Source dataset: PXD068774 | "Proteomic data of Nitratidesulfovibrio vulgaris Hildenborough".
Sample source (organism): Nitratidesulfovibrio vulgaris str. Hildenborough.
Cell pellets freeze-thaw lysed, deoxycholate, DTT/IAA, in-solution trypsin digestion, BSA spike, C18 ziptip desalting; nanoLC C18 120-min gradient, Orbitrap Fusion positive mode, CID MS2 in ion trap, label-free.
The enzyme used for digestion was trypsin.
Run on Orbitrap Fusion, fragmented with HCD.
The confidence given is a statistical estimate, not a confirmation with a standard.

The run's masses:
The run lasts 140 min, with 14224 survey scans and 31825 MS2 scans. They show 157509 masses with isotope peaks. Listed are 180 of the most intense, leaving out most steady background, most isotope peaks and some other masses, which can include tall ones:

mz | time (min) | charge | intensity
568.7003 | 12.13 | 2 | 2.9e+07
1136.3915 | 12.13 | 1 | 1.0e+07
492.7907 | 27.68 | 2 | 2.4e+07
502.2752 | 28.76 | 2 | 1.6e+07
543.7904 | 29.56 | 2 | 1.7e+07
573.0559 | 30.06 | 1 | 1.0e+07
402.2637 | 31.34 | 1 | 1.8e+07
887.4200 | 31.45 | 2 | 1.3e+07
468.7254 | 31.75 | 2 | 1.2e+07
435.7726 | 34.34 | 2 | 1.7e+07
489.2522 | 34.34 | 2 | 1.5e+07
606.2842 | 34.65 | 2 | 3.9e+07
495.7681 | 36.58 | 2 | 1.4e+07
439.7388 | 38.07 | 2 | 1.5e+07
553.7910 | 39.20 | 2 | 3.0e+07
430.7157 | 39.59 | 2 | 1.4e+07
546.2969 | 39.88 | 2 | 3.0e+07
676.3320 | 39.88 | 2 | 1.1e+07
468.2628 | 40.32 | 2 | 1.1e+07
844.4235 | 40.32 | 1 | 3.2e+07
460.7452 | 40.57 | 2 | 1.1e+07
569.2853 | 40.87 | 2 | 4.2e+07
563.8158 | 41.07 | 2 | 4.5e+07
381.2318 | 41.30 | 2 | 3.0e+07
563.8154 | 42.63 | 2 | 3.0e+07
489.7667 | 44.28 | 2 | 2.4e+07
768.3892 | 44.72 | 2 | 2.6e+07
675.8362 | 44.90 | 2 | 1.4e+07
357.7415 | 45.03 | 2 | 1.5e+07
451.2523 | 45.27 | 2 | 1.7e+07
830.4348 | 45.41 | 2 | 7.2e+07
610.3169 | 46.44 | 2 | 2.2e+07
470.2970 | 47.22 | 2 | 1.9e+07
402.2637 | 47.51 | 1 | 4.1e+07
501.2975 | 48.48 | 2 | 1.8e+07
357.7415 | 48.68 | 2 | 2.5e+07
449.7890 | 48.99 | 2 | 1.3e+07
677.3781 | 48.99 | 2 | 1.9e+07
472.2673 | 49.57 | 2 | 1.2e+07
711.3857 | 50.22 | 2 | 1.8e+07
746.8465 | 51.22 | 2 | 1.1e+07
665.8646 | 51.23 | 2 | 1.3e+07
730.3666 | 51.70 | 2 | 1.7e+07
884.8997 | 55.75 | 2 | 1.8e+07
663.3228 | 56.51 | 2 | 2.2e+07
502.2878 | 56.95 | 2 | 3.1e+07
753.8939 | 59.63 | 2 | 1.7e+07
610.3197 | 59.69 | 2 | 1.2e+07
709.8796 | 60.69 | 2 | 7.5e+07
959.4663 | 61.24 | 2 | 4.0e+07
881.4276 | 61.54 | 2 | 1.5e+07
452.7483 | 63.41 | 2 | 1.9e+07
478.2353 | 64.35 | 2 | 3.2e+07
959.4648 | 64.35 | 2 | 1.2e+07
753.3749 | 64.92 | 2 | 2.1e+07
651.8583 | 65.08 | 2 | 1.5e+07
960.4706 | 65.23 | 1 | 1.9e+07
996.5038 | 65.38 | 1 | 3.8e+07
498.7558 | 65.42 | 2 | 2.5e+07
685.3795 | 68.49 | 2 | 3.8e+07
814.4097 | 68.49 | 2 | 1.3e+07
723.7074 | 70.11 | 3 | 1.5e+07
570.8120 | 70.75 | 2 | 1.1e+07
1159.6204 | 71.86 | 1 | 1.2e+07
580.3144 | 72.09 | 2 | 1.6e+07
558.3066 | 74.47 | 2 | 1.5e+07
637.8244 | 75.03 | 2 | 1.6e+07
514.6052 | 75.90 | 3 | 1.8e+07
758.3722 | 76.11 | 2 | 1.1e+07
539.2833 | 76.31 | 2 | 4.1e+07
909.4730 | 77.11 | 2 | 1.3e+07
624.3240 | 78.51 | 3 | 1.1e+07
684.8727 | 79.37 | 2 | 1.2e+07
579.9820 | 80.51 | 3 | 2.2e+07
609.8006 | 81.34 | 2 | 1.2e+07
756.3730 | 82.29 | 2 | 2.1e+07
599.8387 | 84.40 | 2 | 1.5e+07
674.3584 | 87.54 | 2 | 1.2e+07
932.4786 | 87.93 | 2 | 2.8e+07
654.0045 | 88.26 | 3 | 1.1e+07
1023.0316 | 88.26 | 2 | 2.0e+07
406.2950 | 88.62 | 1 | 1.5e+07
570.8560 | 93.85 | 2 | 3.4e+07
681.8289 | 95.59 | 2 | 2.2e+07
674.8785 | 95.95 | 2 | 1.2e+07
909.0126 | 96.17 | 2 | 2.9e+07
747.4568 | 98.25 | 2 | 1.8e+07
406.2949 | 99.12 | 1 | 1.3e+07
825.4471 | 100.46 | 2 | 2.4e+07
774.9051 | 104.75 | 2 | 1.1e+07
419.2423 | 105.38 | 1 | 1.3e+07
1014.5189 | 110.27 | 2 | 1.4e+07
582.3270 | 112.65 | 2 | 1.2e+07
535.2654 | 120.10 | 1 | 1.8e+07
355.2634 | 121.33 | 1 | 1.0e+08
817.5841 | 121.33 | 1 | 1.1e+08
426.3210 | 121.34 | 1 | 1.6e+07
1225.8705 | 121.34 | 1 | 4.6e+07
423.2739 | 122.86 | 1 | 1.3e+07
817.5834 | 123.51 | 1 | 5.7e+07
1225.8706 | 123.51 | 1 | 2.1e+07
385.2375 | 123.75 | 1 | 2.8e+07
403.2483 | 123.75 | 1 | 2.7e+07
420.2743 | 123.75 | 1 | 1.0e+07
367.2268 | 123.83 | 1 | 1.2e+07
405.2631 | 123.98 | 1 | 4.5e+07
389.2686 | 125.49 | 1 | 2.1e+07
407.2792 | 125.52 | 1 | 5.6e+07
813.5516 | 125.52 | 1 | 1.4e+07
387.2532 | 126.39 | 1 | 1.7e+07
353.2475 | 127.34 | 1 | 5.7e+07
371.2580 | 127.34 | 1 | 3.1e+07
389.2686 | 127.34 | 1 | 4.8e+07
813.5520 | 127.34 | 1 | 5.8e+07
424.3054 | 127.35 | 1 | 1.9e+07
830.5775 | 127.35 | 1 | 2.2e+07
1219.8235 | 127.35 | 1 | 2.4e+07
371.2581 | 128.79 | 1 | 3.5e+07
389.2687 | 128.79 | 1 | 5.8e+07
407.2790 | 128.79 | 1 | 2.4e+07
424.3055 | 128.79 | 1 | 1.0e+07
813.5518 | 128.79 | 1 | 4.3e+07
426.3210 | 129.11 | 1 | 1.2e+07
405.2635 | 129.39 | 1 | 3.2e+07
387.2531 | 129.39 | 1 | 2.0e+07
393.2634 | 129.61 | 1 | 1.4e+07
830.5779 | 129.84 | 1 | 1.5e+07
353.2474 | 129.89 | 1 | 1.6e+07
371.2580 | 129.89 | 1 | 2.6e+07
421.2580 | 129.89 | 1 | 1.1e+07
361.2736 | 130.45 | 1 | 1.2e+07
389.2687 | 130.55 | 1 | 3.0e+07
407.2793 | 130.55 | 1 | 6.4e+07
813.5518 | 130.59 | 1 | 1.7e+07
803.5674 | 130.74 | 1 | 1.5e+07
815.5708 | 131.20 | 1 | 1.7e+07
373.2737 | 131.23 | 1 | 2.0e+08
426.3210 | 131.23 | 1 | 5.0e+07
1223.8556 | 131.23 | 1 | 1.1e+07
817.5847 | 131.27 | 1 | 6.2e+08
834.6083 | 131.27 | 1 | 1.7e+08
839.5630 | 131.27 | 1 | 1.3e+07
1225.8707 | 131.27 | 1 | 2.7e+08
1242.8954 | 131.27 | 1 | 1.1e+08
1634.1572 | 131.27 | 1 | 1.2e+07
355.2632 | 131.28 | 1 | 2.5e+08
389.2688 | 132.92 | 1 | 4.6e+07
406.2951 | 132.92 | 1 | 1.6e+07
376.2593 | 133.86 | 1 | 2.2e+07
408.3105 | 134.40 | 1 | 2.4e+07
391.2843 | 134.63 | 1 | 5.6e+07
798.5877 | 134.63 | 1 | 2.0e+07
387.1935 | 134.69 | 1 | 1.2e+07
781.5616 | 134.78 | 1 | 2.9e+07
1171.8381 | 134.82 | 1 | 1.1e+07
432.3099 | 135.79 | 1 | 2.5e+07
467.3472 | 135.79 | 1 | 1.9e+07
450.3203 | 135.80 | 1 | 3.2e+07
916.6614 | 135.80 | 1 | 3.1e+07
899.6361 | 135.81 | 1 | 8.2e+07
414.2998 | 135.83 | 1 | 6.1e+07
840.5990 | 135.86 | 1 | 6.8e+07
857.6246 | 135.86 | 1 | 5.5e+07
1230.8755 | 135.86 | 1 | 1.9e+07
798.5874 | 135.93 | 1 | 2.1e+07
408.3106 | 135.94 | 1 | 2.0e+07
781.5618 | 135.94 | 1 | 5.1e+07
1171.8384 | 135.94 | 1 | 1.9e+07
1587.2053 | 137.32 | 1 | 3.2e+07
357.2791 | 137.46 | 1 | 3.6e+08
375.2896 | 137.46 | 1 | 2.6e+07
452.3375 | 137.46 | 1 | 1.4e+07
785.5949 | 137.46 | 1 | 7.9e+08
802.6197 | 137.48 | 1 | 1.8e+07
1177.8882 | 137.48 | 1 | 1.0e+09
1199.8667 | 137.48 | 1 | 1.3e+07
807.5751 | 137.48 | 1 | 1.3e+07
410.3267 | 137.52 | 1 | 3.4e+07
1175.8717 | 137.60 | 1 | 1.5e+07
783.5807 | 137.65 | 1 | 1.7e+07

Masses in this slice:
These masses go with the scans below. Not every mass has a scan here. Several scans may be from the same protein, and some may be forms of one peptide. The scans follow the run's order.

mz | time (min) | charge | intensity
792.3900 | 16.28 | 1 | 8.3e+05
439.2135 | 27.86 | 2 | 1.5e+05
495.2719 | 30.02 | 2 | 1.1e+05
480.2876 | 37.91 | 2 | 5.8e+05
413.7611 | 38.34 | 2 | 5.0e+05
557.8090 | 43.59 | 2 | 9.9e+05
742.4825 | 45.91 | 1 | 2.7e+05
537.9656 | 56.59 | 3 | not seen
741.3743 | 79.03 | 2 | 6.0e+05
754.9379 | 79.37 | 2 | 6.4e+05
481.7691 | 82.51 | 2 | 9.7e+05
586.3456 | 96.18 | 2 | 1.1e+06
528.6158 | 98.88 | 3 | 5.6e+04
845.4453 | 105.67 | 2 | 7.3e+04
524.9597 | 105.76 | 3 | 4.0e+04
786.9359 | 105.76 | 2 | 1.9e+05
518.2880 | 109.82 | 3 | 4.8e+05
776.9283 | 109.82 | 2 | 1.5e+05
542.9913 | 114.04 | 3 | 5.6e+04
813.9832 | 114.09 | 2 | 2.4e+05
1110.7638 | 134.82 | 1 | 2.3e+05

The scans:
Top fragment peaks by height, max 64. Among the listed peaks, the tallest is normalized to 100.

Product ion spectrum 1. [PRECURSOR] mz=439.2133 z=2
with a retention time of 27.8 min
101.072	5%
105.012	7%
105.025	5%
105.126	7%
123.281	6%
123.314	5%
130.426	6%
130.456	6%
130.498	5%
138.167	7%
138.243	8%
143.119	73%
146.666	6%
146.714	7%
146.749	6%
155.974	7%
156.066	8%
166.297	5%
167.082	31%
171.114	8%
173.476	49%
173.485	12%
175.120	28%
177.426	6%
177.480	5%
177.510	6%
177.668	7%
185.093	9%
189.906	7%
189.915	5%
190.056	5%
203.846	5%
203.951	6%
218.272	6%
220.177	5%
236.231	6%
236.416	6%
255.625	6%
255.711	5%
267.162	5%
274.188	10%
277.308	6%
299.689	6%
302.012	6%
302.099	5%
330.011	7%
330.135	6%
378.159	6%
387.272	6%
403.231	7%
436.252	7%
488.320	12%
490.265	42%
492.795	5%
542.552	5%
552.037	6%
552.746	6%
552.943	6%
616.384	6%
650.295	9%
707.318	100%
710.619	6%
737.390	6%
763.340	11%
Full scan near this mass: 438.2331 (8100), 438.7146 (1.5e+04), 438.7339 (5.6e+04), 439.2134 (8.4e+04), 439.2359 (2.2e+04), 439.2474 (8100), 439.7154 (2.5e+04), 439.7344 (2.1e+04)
First choice: GLGC(cam)SVER
Conf.: 99%
Protein: Molybdopterin molybdenumtransferase (moeA, Q726W6)
Interpreted peaks:
mz,ion
143.119,a2
171.114,b2
175.120,y1
403.231,y3
490.265,y4
650.295,y5
707.318,y6

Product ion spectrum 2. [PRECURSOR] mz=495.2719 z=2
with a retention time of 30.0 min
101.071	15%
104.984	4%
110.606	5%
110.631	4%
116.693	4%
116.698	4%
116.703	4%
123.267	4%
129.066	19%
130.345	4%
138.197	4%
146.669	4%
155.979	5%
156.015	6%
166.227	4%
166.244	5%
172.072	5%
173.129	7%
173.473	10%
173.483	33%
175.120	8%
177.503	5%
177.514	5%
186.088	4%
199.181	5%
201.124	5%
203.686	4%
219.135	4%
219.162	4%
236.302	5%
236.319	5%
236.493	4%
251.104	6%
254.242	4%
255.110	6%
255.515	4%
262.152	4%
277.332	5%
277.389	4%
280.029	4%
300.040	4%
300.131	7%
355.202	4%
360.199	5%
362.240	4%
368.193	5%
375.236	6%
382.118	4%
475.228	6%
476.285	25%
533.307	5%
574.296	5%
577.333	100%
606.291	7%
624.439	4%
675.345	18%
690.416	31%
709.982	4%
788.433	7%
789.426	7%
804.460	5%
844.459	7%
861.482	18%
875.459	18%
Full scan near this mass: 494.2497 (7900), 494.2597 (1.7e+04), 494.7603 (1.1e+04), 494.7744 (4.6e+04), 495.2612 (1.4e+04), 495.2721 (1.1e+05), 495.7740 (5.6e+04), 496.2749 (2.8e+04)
First choice: GAGNITTLSR
Conf.: 99%
Protein: Molybdopterin molybdenumtransferase (moeA, Q726W6)
Interpreted peaks:
mz,ion
101.071,a2
129.066,b2
172.072,int. GN
175.120,y1
186.088,b3
262.152,y2
300.131,b4
375.236,y3
476.285,y4
577.333,y5
690.416,y6
804.460,y7
844.459,y8-NH3
861.482,y8
Likely also present: ISLTVDNAR, 2+, precursor 494.77. Ions: b2 201.124, y3 360.199, y4 475.228, y5 574.296, y6 675.345, y7 788.433, y8 875.459

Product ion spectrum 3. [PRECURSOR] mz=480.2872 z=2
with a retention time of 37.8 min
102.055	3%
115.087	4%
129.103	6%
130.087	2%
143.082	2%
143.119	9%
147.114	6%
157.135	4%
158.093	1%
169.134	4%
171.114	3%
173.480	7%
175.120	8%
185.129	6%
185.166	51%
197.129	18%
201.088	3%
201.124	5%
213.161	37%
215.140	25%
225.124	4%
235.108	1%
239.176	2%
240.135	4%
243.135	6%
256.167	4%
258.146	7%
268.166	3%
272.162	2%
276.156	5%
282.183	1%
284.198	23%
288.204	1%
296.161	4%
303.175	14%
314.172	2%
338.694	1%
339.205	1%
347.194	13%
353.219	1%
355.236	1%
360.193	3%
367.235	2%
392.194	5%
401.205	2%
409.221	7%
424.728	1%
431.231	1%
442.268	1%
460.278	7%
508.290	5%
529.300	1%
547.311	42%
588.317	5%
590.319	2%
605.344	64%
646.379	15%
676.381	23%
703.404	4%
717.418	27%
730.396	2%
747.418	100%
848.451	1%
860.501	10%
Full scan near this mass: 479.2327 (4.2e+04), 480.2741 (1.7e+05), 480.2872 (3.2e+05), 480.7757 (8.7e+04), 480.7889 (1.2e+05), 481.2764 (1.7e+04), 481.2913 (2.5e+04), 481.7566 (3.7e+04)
First choice: VLAAPVYAR
Conf.: 99%
Protein: Molybdopterin molybdenumtransferase (moeA, Q726W6)
Interpreted peaks:
mz,ion
115.087,int. AA-CO
143.082,int. AA
157.135,int. LA-CO
158.093,y1-NH3
169.134,int. PV-CO
175.120,y1
185.129,int. LA
185.166,a2
197.129,int. PV
213.161,b2
235.108,int. YA
240.135,int. AAP
256.167,int. LAA
268.166,int. APV
284.198,b3
303.175,y5++
338.694,y6++
339.205,int. AAPV
353.219,int. LAAP
355.236,b4
360.193,int. PVY
392.194,y3-NH3
409.221,y3
431.231,int. APVY
508.290,y4
588.317,y5-NH3
605.344,y5
676.381,y6
730.396,y7-NH3
747.418,y7
860.501,y8
Likely also present: ELAVSLAEK, 2+, precursor 480.27. Ions: y1 147.114, b2 243.135, y2 276.156, b3 314.172, y3 347.194, y4 460.278, y5 547.311, y6 646.379, y7 717.418

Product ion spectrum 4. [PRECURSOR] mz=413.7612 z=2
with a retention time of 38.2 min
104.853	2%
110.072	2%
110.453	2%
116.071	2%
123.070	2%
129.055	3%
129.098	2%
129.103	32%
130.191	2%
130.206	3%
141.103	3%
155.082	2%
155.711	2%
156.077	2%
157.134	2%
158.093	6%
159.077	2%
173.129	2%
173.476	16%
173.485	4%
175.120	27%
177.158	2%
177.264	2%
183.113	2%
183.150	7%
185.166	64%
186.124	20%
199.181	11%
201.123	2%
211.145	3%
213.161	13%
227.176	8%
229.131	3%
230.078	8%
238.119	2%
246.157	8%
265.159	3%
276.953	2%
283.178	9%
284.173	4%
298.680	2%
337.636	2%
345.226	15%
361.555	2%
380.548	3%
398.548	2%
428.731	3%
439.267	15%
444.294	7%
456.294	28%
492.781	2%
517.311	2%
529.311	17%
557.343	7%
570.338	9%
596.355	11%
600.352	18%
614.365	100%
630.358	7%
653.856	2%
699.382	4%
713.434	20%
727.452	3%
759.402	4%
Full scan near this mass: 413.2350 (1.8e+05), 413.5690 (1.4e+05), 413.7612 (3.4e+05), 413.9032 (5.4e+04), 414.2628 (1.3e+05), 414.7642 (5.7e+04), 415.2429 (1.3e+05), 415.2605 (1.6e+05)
First choice: LVGTPLAR
Conf.: 99%
Protein: Molybdopterin molybdenumtransferase (moeA, Q726W6)
Interpreted peaks:
mz,ion
158.093,y1-NH3
159.077,int. GT
175.120,y1
183.150,int. PL-CO
185.166,a2
211.145,int. PL
213.161,b2
229.131,y2-NH3
246.157,y2
298.680,y6-H2O++
439.267,y4-NH3
456.294,y4
557.343,y5
596.355,y6-H2O
614.365,y6
713.434,y7
Likely also present: VPGKPEGEVVAR, 3+, precursor 413.23. Ions: y3 345.226, y4 444.294, y6 630.358, y7 759.402

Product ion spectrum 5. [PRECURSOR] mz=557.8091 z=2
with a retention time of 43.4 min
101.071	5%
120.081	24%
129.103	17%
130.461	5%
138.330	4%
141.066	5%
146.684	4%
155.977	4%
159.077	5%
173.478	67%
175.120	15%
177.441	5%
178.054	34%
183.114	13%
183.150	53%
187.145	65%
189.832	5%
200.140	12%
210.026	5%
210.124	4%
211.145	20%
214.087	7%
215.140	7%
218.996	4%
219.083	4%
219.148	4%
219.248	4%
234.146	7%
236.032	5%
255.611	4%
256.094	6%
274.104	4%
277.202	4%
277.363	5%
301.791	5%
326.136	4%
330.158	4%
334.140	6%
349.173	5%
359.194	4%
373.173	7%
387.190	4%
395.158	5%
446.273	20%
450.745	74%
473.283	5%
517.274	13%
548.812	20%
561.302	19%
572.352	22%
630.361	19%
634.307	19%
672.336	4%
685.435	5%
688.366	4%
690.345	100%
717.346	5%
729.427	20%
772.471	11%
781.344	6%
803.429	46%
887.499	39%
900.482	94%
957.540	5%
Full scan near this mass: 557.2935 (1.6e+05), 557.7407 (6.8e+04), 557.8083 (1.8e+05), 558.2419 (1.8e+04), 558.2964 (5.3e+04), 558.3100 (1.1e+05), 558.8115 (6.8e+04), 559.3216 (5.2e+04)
First choice: TLPIEDAVTR
Conf.: 99%
Protein: Molybdopterin molybdenumtransferase (moeA, Q726W6)
Interpreted peaks:
mz,ion
175.120,y1
183.150,int. LP-CO
187.145,a2
211.145,int. LP
215.140,b2
446.273,y4
450.745,y8++
561.302,y5
672.336,y6-H2O
690.345,y6
803.429,y7
900.482,y8
Likely also present: GTDIVLGEGVR, 2+, precursor 558.31. Ions: b2 159.077, b3 274.104, b4 387.190, y5 517.274, y6 630.361, y7 729.427, y9 957.540

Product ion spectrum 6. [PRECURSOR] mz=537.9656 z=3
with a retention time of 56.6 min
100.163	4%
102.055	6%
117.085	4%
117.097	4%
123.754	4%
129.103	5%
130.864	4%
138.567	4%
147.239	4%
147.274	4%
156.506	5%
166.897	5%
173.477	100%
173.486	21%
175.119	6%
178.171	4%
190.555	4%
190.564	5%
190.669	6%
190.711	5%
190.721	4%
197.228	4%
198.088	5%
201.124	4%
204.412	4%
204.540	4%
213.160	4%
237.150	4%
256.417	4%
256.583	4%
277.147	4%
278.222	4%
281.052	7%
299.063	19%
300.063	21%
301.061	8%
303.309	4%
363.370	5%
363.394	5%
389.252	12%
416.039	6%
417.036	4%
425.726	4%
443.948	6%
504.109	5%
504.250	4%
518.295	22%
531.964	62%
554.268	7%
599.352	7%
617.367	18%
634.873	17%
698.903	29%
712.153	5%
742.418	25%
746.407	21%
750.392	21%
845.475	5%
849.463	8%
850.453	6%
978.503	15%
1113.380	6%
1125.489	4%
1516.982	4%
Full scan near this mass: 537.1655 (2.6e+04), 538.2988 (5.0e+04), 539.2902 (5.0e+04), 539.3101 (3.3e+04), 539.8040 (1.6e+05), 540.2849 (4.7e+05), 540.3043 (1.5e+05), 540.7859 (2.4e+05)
First choice: QSQARPVVEVELTR
Conf.: 99%
Protein: Molybdopterin molybdenumtransferase (moeA, Q726W6)
Interpreted peaks:
mz,ion
102.055,imm E
175.119,y1
198.088,b2-H2O
277.147,b5-H2O++
389.252,y3
518.295,y4
531.964,p-H2O+++
554.268,b5-NH3
599.352,y10++
617.367,y5
634.873,y11++
698.903,y12++
742.418,y13++
746.407,y6
750.392,b7-NH3
845.475,y7
849.463,b8-NH3
978.503,b9-NH3

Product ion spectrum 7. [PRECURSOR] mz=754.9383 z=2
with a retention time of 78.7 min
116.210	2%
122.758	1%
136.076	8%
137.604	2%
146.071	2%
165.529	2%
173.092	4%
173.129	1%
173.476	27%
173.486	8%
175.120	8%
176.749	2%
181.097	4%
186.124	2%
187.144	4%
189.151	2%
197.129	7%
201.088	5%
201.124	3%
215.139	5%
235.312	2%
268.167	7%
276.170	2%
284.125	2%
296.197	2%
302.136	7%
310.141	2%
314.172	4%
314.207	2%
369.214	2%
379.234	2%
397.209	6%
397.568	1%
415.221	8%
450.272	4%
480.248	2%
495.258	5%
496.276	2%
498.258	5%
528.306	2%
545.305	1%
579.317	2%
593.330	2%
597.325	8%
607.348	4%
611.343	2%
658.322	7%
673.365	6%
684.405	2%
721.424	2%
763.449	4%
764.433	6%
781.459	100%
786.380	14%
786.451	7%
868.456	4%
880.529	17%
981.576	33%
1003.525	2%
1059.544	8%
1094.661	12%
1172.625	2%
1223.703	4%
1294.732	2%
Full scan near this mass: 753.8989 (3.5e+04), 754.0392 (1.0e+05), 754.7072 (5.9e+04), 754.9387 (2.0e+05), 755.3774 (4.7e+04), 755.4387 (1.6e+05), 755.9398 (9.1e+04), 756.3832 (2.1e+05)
First choice: LTAELTVPPALLDR
Conf.: 99%
Protein: Molybdopterin molybdenumtransferase (moeA, Q726W6)
Interpreted peaks:
mz,ion
173.092,int. TA
173.129,int. TV-CO
175.120,y1
187.144,a2
197.129,b2-H2O
201.088,int. AE
201.124,int. TV
215.139,b2
268.167,b3-H2O
284.125,int. TAE-H2O
296.197,int. LTV-H2O
302.136,int. TAE
314.172,int. AEL
314.207,int. LTV
379.234,int. PPAL
397.209,b4-H2O
415.221,b4
528.306,b5
607.348,int. PPALLD
611.343,b6-H2O
684.405,y6
763.449,y7-H2O
764.433,y7-NH3
781.459,y7
880.529,y8
981.576,y9
1094.661,y10
1223.703,y11
1294.732,y12

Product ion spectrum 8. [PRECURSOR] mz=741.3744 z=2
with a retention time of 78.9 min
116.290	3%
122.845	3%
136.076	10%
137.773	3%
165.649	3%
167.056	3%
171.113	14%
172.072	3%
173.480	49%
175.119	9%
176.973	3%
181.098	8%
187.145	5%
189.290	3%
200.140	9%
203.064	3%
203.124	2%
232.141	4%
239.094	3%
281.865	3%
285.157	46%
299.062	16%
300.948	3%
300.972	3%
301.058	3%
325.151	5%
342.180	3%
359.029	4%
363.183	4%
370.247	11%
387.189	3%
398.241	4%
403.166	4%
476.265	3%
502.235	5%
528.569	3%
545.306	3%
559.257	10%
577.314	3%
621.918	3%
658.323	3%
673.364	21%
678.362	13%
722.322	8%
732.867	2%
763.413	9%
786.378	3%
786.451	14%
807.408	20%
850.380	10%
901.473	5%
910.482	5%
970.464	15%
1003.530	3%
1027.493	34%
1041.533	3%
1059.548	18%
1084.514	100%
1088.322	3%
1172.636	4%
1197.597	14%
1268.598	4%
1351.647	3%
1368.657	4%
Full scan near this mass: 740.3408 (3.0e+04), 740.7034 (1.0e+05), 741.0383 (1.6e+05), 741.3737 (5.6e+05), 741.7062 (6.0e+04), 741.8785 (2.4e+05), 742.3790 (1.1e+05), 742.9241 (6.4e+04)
First choice: IGNLGGYETTLMGR
Conf.: 99%
Protein: Molybdopterin molybdenumtransferase (moeA, Q726W6)
Interpreted peaks:
mz,ion
136.076,imm Y
171.113,b2
172.072,int. GN
175.119,y1
232.141,y2
285.157,b3
342.180,int. GNLG
363.183,y3
370.247,a4
398.241,b4
476.265,y4
577.314,y5
658.323,b7-NH3
678.362,y6
732.867,p-NH3++
786.378,b8-H2O
807.408,y7
970.464,y8
1027.493,y9
1084.514,y10
1197.597,y11
1351.647,y13-NH3
1368.657,y13
Likely also present: M(ox)PSAVGYQPTLGTDLGALQER, 3+, precursor 740.70. Ions: b4 403.166, b5 502.235, y4 545.306, b6 559.257, y6 673.364, b7 722.322, y7 786.451, b8 850.380, y8 901.473, y10 1059.548, y11 1172.636

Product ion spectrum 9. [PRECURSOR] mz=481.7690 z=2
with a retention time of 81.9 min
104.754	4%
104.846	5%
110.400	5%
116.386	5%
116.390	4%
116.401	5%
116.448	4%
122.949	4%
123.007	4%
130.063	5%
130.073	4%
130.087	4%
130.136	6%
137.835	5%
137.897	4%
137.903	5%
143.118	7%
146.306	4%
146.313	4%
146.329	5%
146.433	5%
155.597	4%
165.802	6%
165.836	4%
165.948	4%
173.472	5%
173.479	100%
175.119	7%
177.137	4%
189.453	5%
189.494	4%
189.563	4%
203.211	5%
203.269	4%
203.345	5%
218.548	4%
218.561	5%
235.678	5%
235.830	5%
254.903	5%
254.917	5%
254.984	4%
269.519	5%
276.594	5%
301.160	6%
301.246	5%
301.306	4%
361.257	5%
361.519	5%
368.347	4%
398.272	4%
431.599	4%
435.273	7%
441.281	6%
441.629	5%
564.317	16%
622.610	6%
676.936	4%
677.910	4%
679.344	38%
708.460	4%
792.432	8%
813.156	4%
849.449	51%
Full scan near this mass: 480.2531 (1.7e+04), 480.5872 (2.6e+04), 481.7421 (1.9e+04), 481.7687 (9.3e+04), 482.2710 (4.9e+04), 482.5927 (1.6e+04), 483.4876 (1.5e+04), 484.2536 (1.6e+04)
First choice: LGIDEFLR
Conf.: 99%
Protein: Molybdopterin molybdenumtransferase (moeA, Q726W6)
Interpreted peaks:
mz,ion
143.118,a2
175.119,y1
435.273,y3
564.317,y4
679.344,y5
792.432,y6
849.449,y7

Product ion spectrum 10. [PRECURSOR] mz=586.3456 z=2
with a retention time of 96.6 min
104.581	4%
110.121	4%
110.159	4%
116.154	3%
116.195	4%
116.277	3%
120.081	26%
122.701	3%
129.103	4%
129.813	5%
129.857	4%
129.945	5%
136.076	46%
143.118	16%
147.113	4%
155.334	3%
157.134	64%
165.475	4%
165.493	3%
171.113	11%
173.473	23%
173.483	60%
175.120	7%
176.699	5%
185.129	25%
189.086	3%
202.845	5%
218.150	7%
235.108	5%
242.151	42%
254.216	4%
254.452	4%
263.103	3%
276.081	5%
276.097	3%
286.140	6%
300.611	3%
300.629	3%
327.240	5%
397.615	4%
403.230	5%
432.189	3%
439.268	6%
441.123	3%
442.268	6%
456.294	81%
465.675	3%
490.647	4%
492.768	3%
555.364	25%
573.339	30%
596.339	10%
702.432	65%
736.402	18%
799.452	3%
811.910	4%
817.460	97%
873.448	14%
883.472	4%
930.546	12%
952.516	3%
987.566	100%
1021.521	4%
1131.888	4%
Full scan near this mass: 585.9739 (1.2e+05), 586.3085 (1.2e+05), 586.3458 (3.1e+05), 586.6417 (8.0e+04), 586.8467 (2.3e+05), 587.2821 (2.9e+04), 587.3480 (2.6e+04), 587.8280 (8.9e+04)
First choice: ALGLDFVPLAR
Conf.: 99%
Protein: Molybdopterin molybdenumtransferase (moeA, Q726W6)
Interpreted peaks:
mz,ion
120.081,imm F
143.118,int. LG-CO
157.134,a2
171.113,int. LG
175.120,y1
185.129,b2
235.108,int. DF-CO
242.151,b3
263.103,int. DF
286.140,int. GLD
439.268,y4-NH3
456.294,y4
555.364,y5
702.432,y6
799.452,y7-H2O
817.460,y7
930.546,y8
987.566,y9
Likely also present: KAIEPGYNFYGINAAK, 3+, precursor 585.97. Ions: y1 147.113, y2 218.150, y4 403.230, b4 442.268, y6 573.339, b6 596.339, y7 736.402, b8 873.448, y8 883.472

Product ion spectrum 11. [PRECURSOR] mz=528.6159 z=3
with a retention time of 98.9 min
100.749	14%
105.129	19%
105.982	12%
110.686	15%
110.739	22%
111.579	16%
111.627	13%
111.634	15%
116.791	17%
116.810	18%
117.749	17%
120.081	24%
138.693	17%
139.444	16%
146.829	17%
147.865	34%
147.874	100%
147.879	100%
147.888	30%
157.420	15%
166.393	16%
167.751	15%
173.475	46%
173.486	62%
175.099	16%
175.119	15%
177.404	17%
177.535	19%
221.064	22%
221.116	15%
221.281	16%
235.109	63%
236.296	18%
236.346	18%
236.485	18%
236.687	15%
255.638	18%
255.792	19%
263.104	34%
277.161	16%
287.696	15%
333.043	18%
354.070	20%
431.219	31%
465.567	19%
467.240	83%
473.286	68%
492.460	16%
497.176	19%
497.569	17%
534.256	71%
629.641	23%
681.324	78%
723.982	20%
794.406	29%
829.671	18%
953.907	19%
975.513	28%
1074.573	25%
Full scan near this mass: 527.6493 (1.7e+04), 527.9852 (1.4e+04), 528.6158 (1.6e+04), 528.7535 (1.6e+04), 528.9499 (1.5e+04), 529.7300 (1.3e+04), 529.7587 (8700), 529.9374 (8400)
First choice: LASTHVGSMGGINALR
Conf.: 90%
Protein: Molybdopterin molybdenumtransferase (moeA, Q726W6)
Interpreted peaks:
mz,ion
175.119,y1
255.638,b5++
467.240,y14+++
473.286,y4
975.513,y10
1074.573,y11

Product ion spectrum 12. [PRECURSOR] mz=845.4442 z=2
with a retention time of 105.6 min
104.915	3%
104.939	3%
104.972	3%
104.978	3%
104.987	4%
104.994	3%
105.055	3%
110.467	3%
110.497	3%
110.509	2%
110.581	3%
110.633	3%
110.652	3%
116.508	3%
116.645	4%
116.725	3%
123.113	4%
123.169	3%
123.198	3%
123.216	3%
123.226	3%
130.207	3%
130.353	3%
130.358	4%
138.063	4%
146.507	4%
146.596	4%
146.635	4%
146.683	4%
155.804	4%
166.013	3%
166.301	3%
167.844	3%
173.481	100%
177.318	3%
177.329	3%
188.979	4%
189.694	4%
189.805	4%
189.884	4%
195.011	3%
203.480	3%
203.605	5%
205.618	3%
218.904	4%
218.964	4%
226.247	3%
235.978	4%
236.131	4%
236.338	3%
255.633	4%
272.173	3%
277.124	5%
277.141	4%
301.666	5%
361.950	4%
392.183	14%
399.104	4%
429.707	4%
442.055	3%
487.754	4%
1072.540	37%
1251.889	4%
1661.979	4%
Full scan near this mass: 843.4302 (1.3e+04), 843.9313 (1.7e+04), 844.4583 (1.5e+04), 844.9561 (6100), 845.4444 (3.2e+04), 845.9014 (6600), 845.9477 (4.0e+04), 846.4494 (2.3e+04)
First choice: no peptide assigned

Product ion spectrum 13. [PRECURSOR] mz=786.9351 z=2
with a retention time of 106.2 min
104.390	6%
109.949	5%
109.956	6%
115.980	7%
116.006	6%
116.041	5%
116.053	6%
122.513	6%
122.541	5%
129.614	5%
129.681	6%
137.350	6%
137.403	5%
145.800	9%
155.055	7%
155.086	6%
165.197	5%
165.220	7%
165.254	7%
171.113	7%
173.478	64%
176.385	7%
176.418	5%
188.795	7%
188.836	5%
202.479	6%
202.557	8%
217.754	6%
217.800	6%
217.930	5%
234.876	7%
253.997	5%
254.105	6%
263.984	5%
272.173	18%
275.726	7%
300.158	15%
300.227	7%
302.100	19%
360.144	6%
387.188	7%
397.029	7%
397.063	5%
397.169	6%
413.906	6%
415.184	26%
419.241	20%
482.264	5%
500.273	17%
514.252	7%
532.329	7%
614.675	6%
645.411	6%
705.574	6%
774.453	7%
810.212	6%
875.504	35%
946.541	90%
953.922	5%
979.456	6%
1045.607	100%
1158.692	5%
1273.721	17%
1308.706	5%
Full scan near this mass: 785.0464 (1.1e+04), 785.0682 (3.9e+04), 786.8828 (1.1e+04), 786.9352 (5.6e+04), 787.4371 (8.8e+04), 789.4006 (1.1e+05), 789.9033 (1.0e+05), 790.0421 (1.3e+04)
First choice: LGEDIVATELLFPR
Conf.: 99%
Protein: Molybdopterin molybdenumtransferase (moeA, Q726W6)
Interpreted peaks:
mz,ion
171.113,b2
272.173,y2
300.158,b3
302.100,int. GED
387.188,a4
397.169,b4-H2O
415.184,b4
419.241,y3
532.329,y4
645.411,y5
774.453,y6
875.504,y7
946.541,y8
1045.607,y9
1158.692,y10
1273.721,y11

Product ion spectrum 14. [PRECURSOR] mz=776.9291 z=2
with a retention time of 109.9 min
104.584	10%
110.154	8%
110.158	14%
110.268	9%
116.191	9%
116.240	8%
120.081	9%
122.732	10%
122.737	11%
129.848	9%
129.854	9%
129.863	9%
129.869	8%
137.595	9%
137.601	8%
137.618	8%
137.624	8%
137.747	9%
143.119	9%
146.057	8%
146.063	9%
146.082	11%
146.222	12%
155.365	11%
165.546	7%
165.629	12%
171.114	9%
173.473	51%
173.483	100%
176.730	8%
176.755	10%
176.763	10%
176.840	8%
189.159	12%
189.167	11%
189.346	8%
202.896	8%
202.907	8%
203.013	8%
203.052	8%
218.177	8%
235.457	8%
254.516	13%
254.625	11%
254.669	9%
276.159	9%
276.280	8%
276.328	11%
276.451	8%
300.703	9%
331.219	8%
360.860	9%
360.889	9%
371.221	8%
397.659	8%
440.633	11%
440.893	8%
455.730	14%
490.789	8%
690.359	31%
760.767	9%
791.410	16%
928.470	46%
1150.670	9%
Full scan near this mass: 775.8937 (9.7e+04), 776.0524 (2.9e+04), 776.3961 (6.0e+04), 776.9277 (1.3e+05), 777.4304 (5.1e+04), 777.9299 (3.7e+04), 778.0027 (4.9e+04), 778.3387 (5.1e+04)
First choice: AVLDLLHTPAFAER
Conf.: 90%
Protein: Molybdopterin molybdenumtransferase (moeA, Q726W6)
Interpreted peaks:
mz,ion
120.081,imm F
143.119,a2
171.114,b2
455.730,y8-H2O++
690.359,y6
791.410,y7
928.470,y8

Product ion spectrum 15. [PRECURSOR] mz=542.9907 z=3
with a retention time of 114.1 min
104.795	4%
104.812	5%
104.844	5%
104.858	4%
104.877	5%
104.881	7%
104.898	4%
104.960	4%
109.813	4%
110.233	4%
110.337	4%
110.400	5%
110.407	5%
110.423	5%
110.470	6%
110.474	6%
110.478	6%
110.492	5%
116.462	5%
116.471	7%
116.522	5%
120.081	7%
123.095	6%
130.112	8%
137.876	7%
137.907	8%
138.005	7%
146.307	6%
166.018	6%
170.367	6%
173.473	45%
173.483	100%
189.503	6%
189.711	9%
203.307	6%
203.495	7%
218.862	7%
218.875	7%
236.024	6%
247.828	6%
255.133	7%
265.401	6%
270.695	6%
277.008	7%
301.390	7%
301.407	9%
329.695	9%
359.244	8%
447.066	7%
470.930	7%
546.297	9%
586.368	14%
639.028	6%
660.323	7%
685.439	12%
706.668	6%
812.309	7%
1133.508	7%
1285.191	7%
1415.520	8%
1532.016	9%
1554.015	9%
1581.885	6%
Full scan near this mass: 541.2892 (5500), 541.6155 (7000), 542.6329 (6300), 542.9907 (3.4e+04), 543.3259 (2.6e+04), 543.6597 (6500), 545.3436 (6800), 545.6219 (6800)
First choice: FLEGVPVTVVNLAIR
Conf.: 90%
Protein: Molybdopterin molybdenumtransferase (moeA, Q726W6)
Interpreted peaks:
mz,ion
120.081,imm F
359.244,y3
546.297,b5
586.368,y5
685.439,y6

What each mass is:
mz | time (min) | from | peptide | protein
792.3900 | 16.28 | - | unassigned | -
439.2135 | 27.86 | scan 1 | GLGC(cam)SVER | moeA
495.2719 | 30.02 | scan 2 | GAGNITTLSR | moeA
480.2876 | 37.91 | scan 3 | VLAAPVYAR | moeA
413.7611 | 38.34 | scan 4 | LVGTPLAR | moeA
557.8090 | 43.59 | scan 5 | TLPIEDAVTR | moeA
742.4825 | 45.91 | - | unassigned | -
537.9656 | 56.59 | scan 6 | QSQARPVVEVELTR | moeA
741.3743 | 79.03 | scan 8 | IGNLGGYETTLMGR | moeA
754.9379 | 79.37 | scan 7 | LTAELTVPPALLDR | moeA
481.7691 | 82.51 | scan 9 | LGIDEFLR | moeA
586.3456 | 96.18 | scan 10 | ALGLDFVPLAR | moeA
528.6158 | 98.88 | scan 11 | LASTHVGSMGGINALR | moeA
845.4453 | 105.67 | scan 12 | unassigned | -
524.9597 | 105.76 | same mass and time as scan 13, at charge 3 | LGEDIVATELLFPR | moeA
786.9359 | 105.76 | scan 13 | LGEDIVATELLFPR | moeA
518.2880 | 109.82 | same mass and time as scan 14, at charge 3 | AVLDLLHTPAFAER | moeA
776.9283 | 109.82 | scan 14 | AVLDLLHTPAFAER | moeA
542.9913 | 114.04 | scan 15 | FLEGVPVTVVNLAIR | moeA
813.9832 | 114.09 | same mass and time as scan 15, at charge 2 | FLEGVPVTVVNLAIR | moeA
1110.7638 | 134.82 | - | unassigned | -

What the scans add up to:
- Scans 1, 2, 3, 4, 5, 6, 7, 8, 9, 10, 11, 13, 14 and 15: 14 peptides of Molybdopterin molybdenumtransferase (moeA, Q726W6). These scans cover residues 12-21, 46-54, 137-150, 215-222, 324-337, 343-350, 360-377, 397-410, 438-453, 480-494, 582-592 and 611-638 of its 650 residues.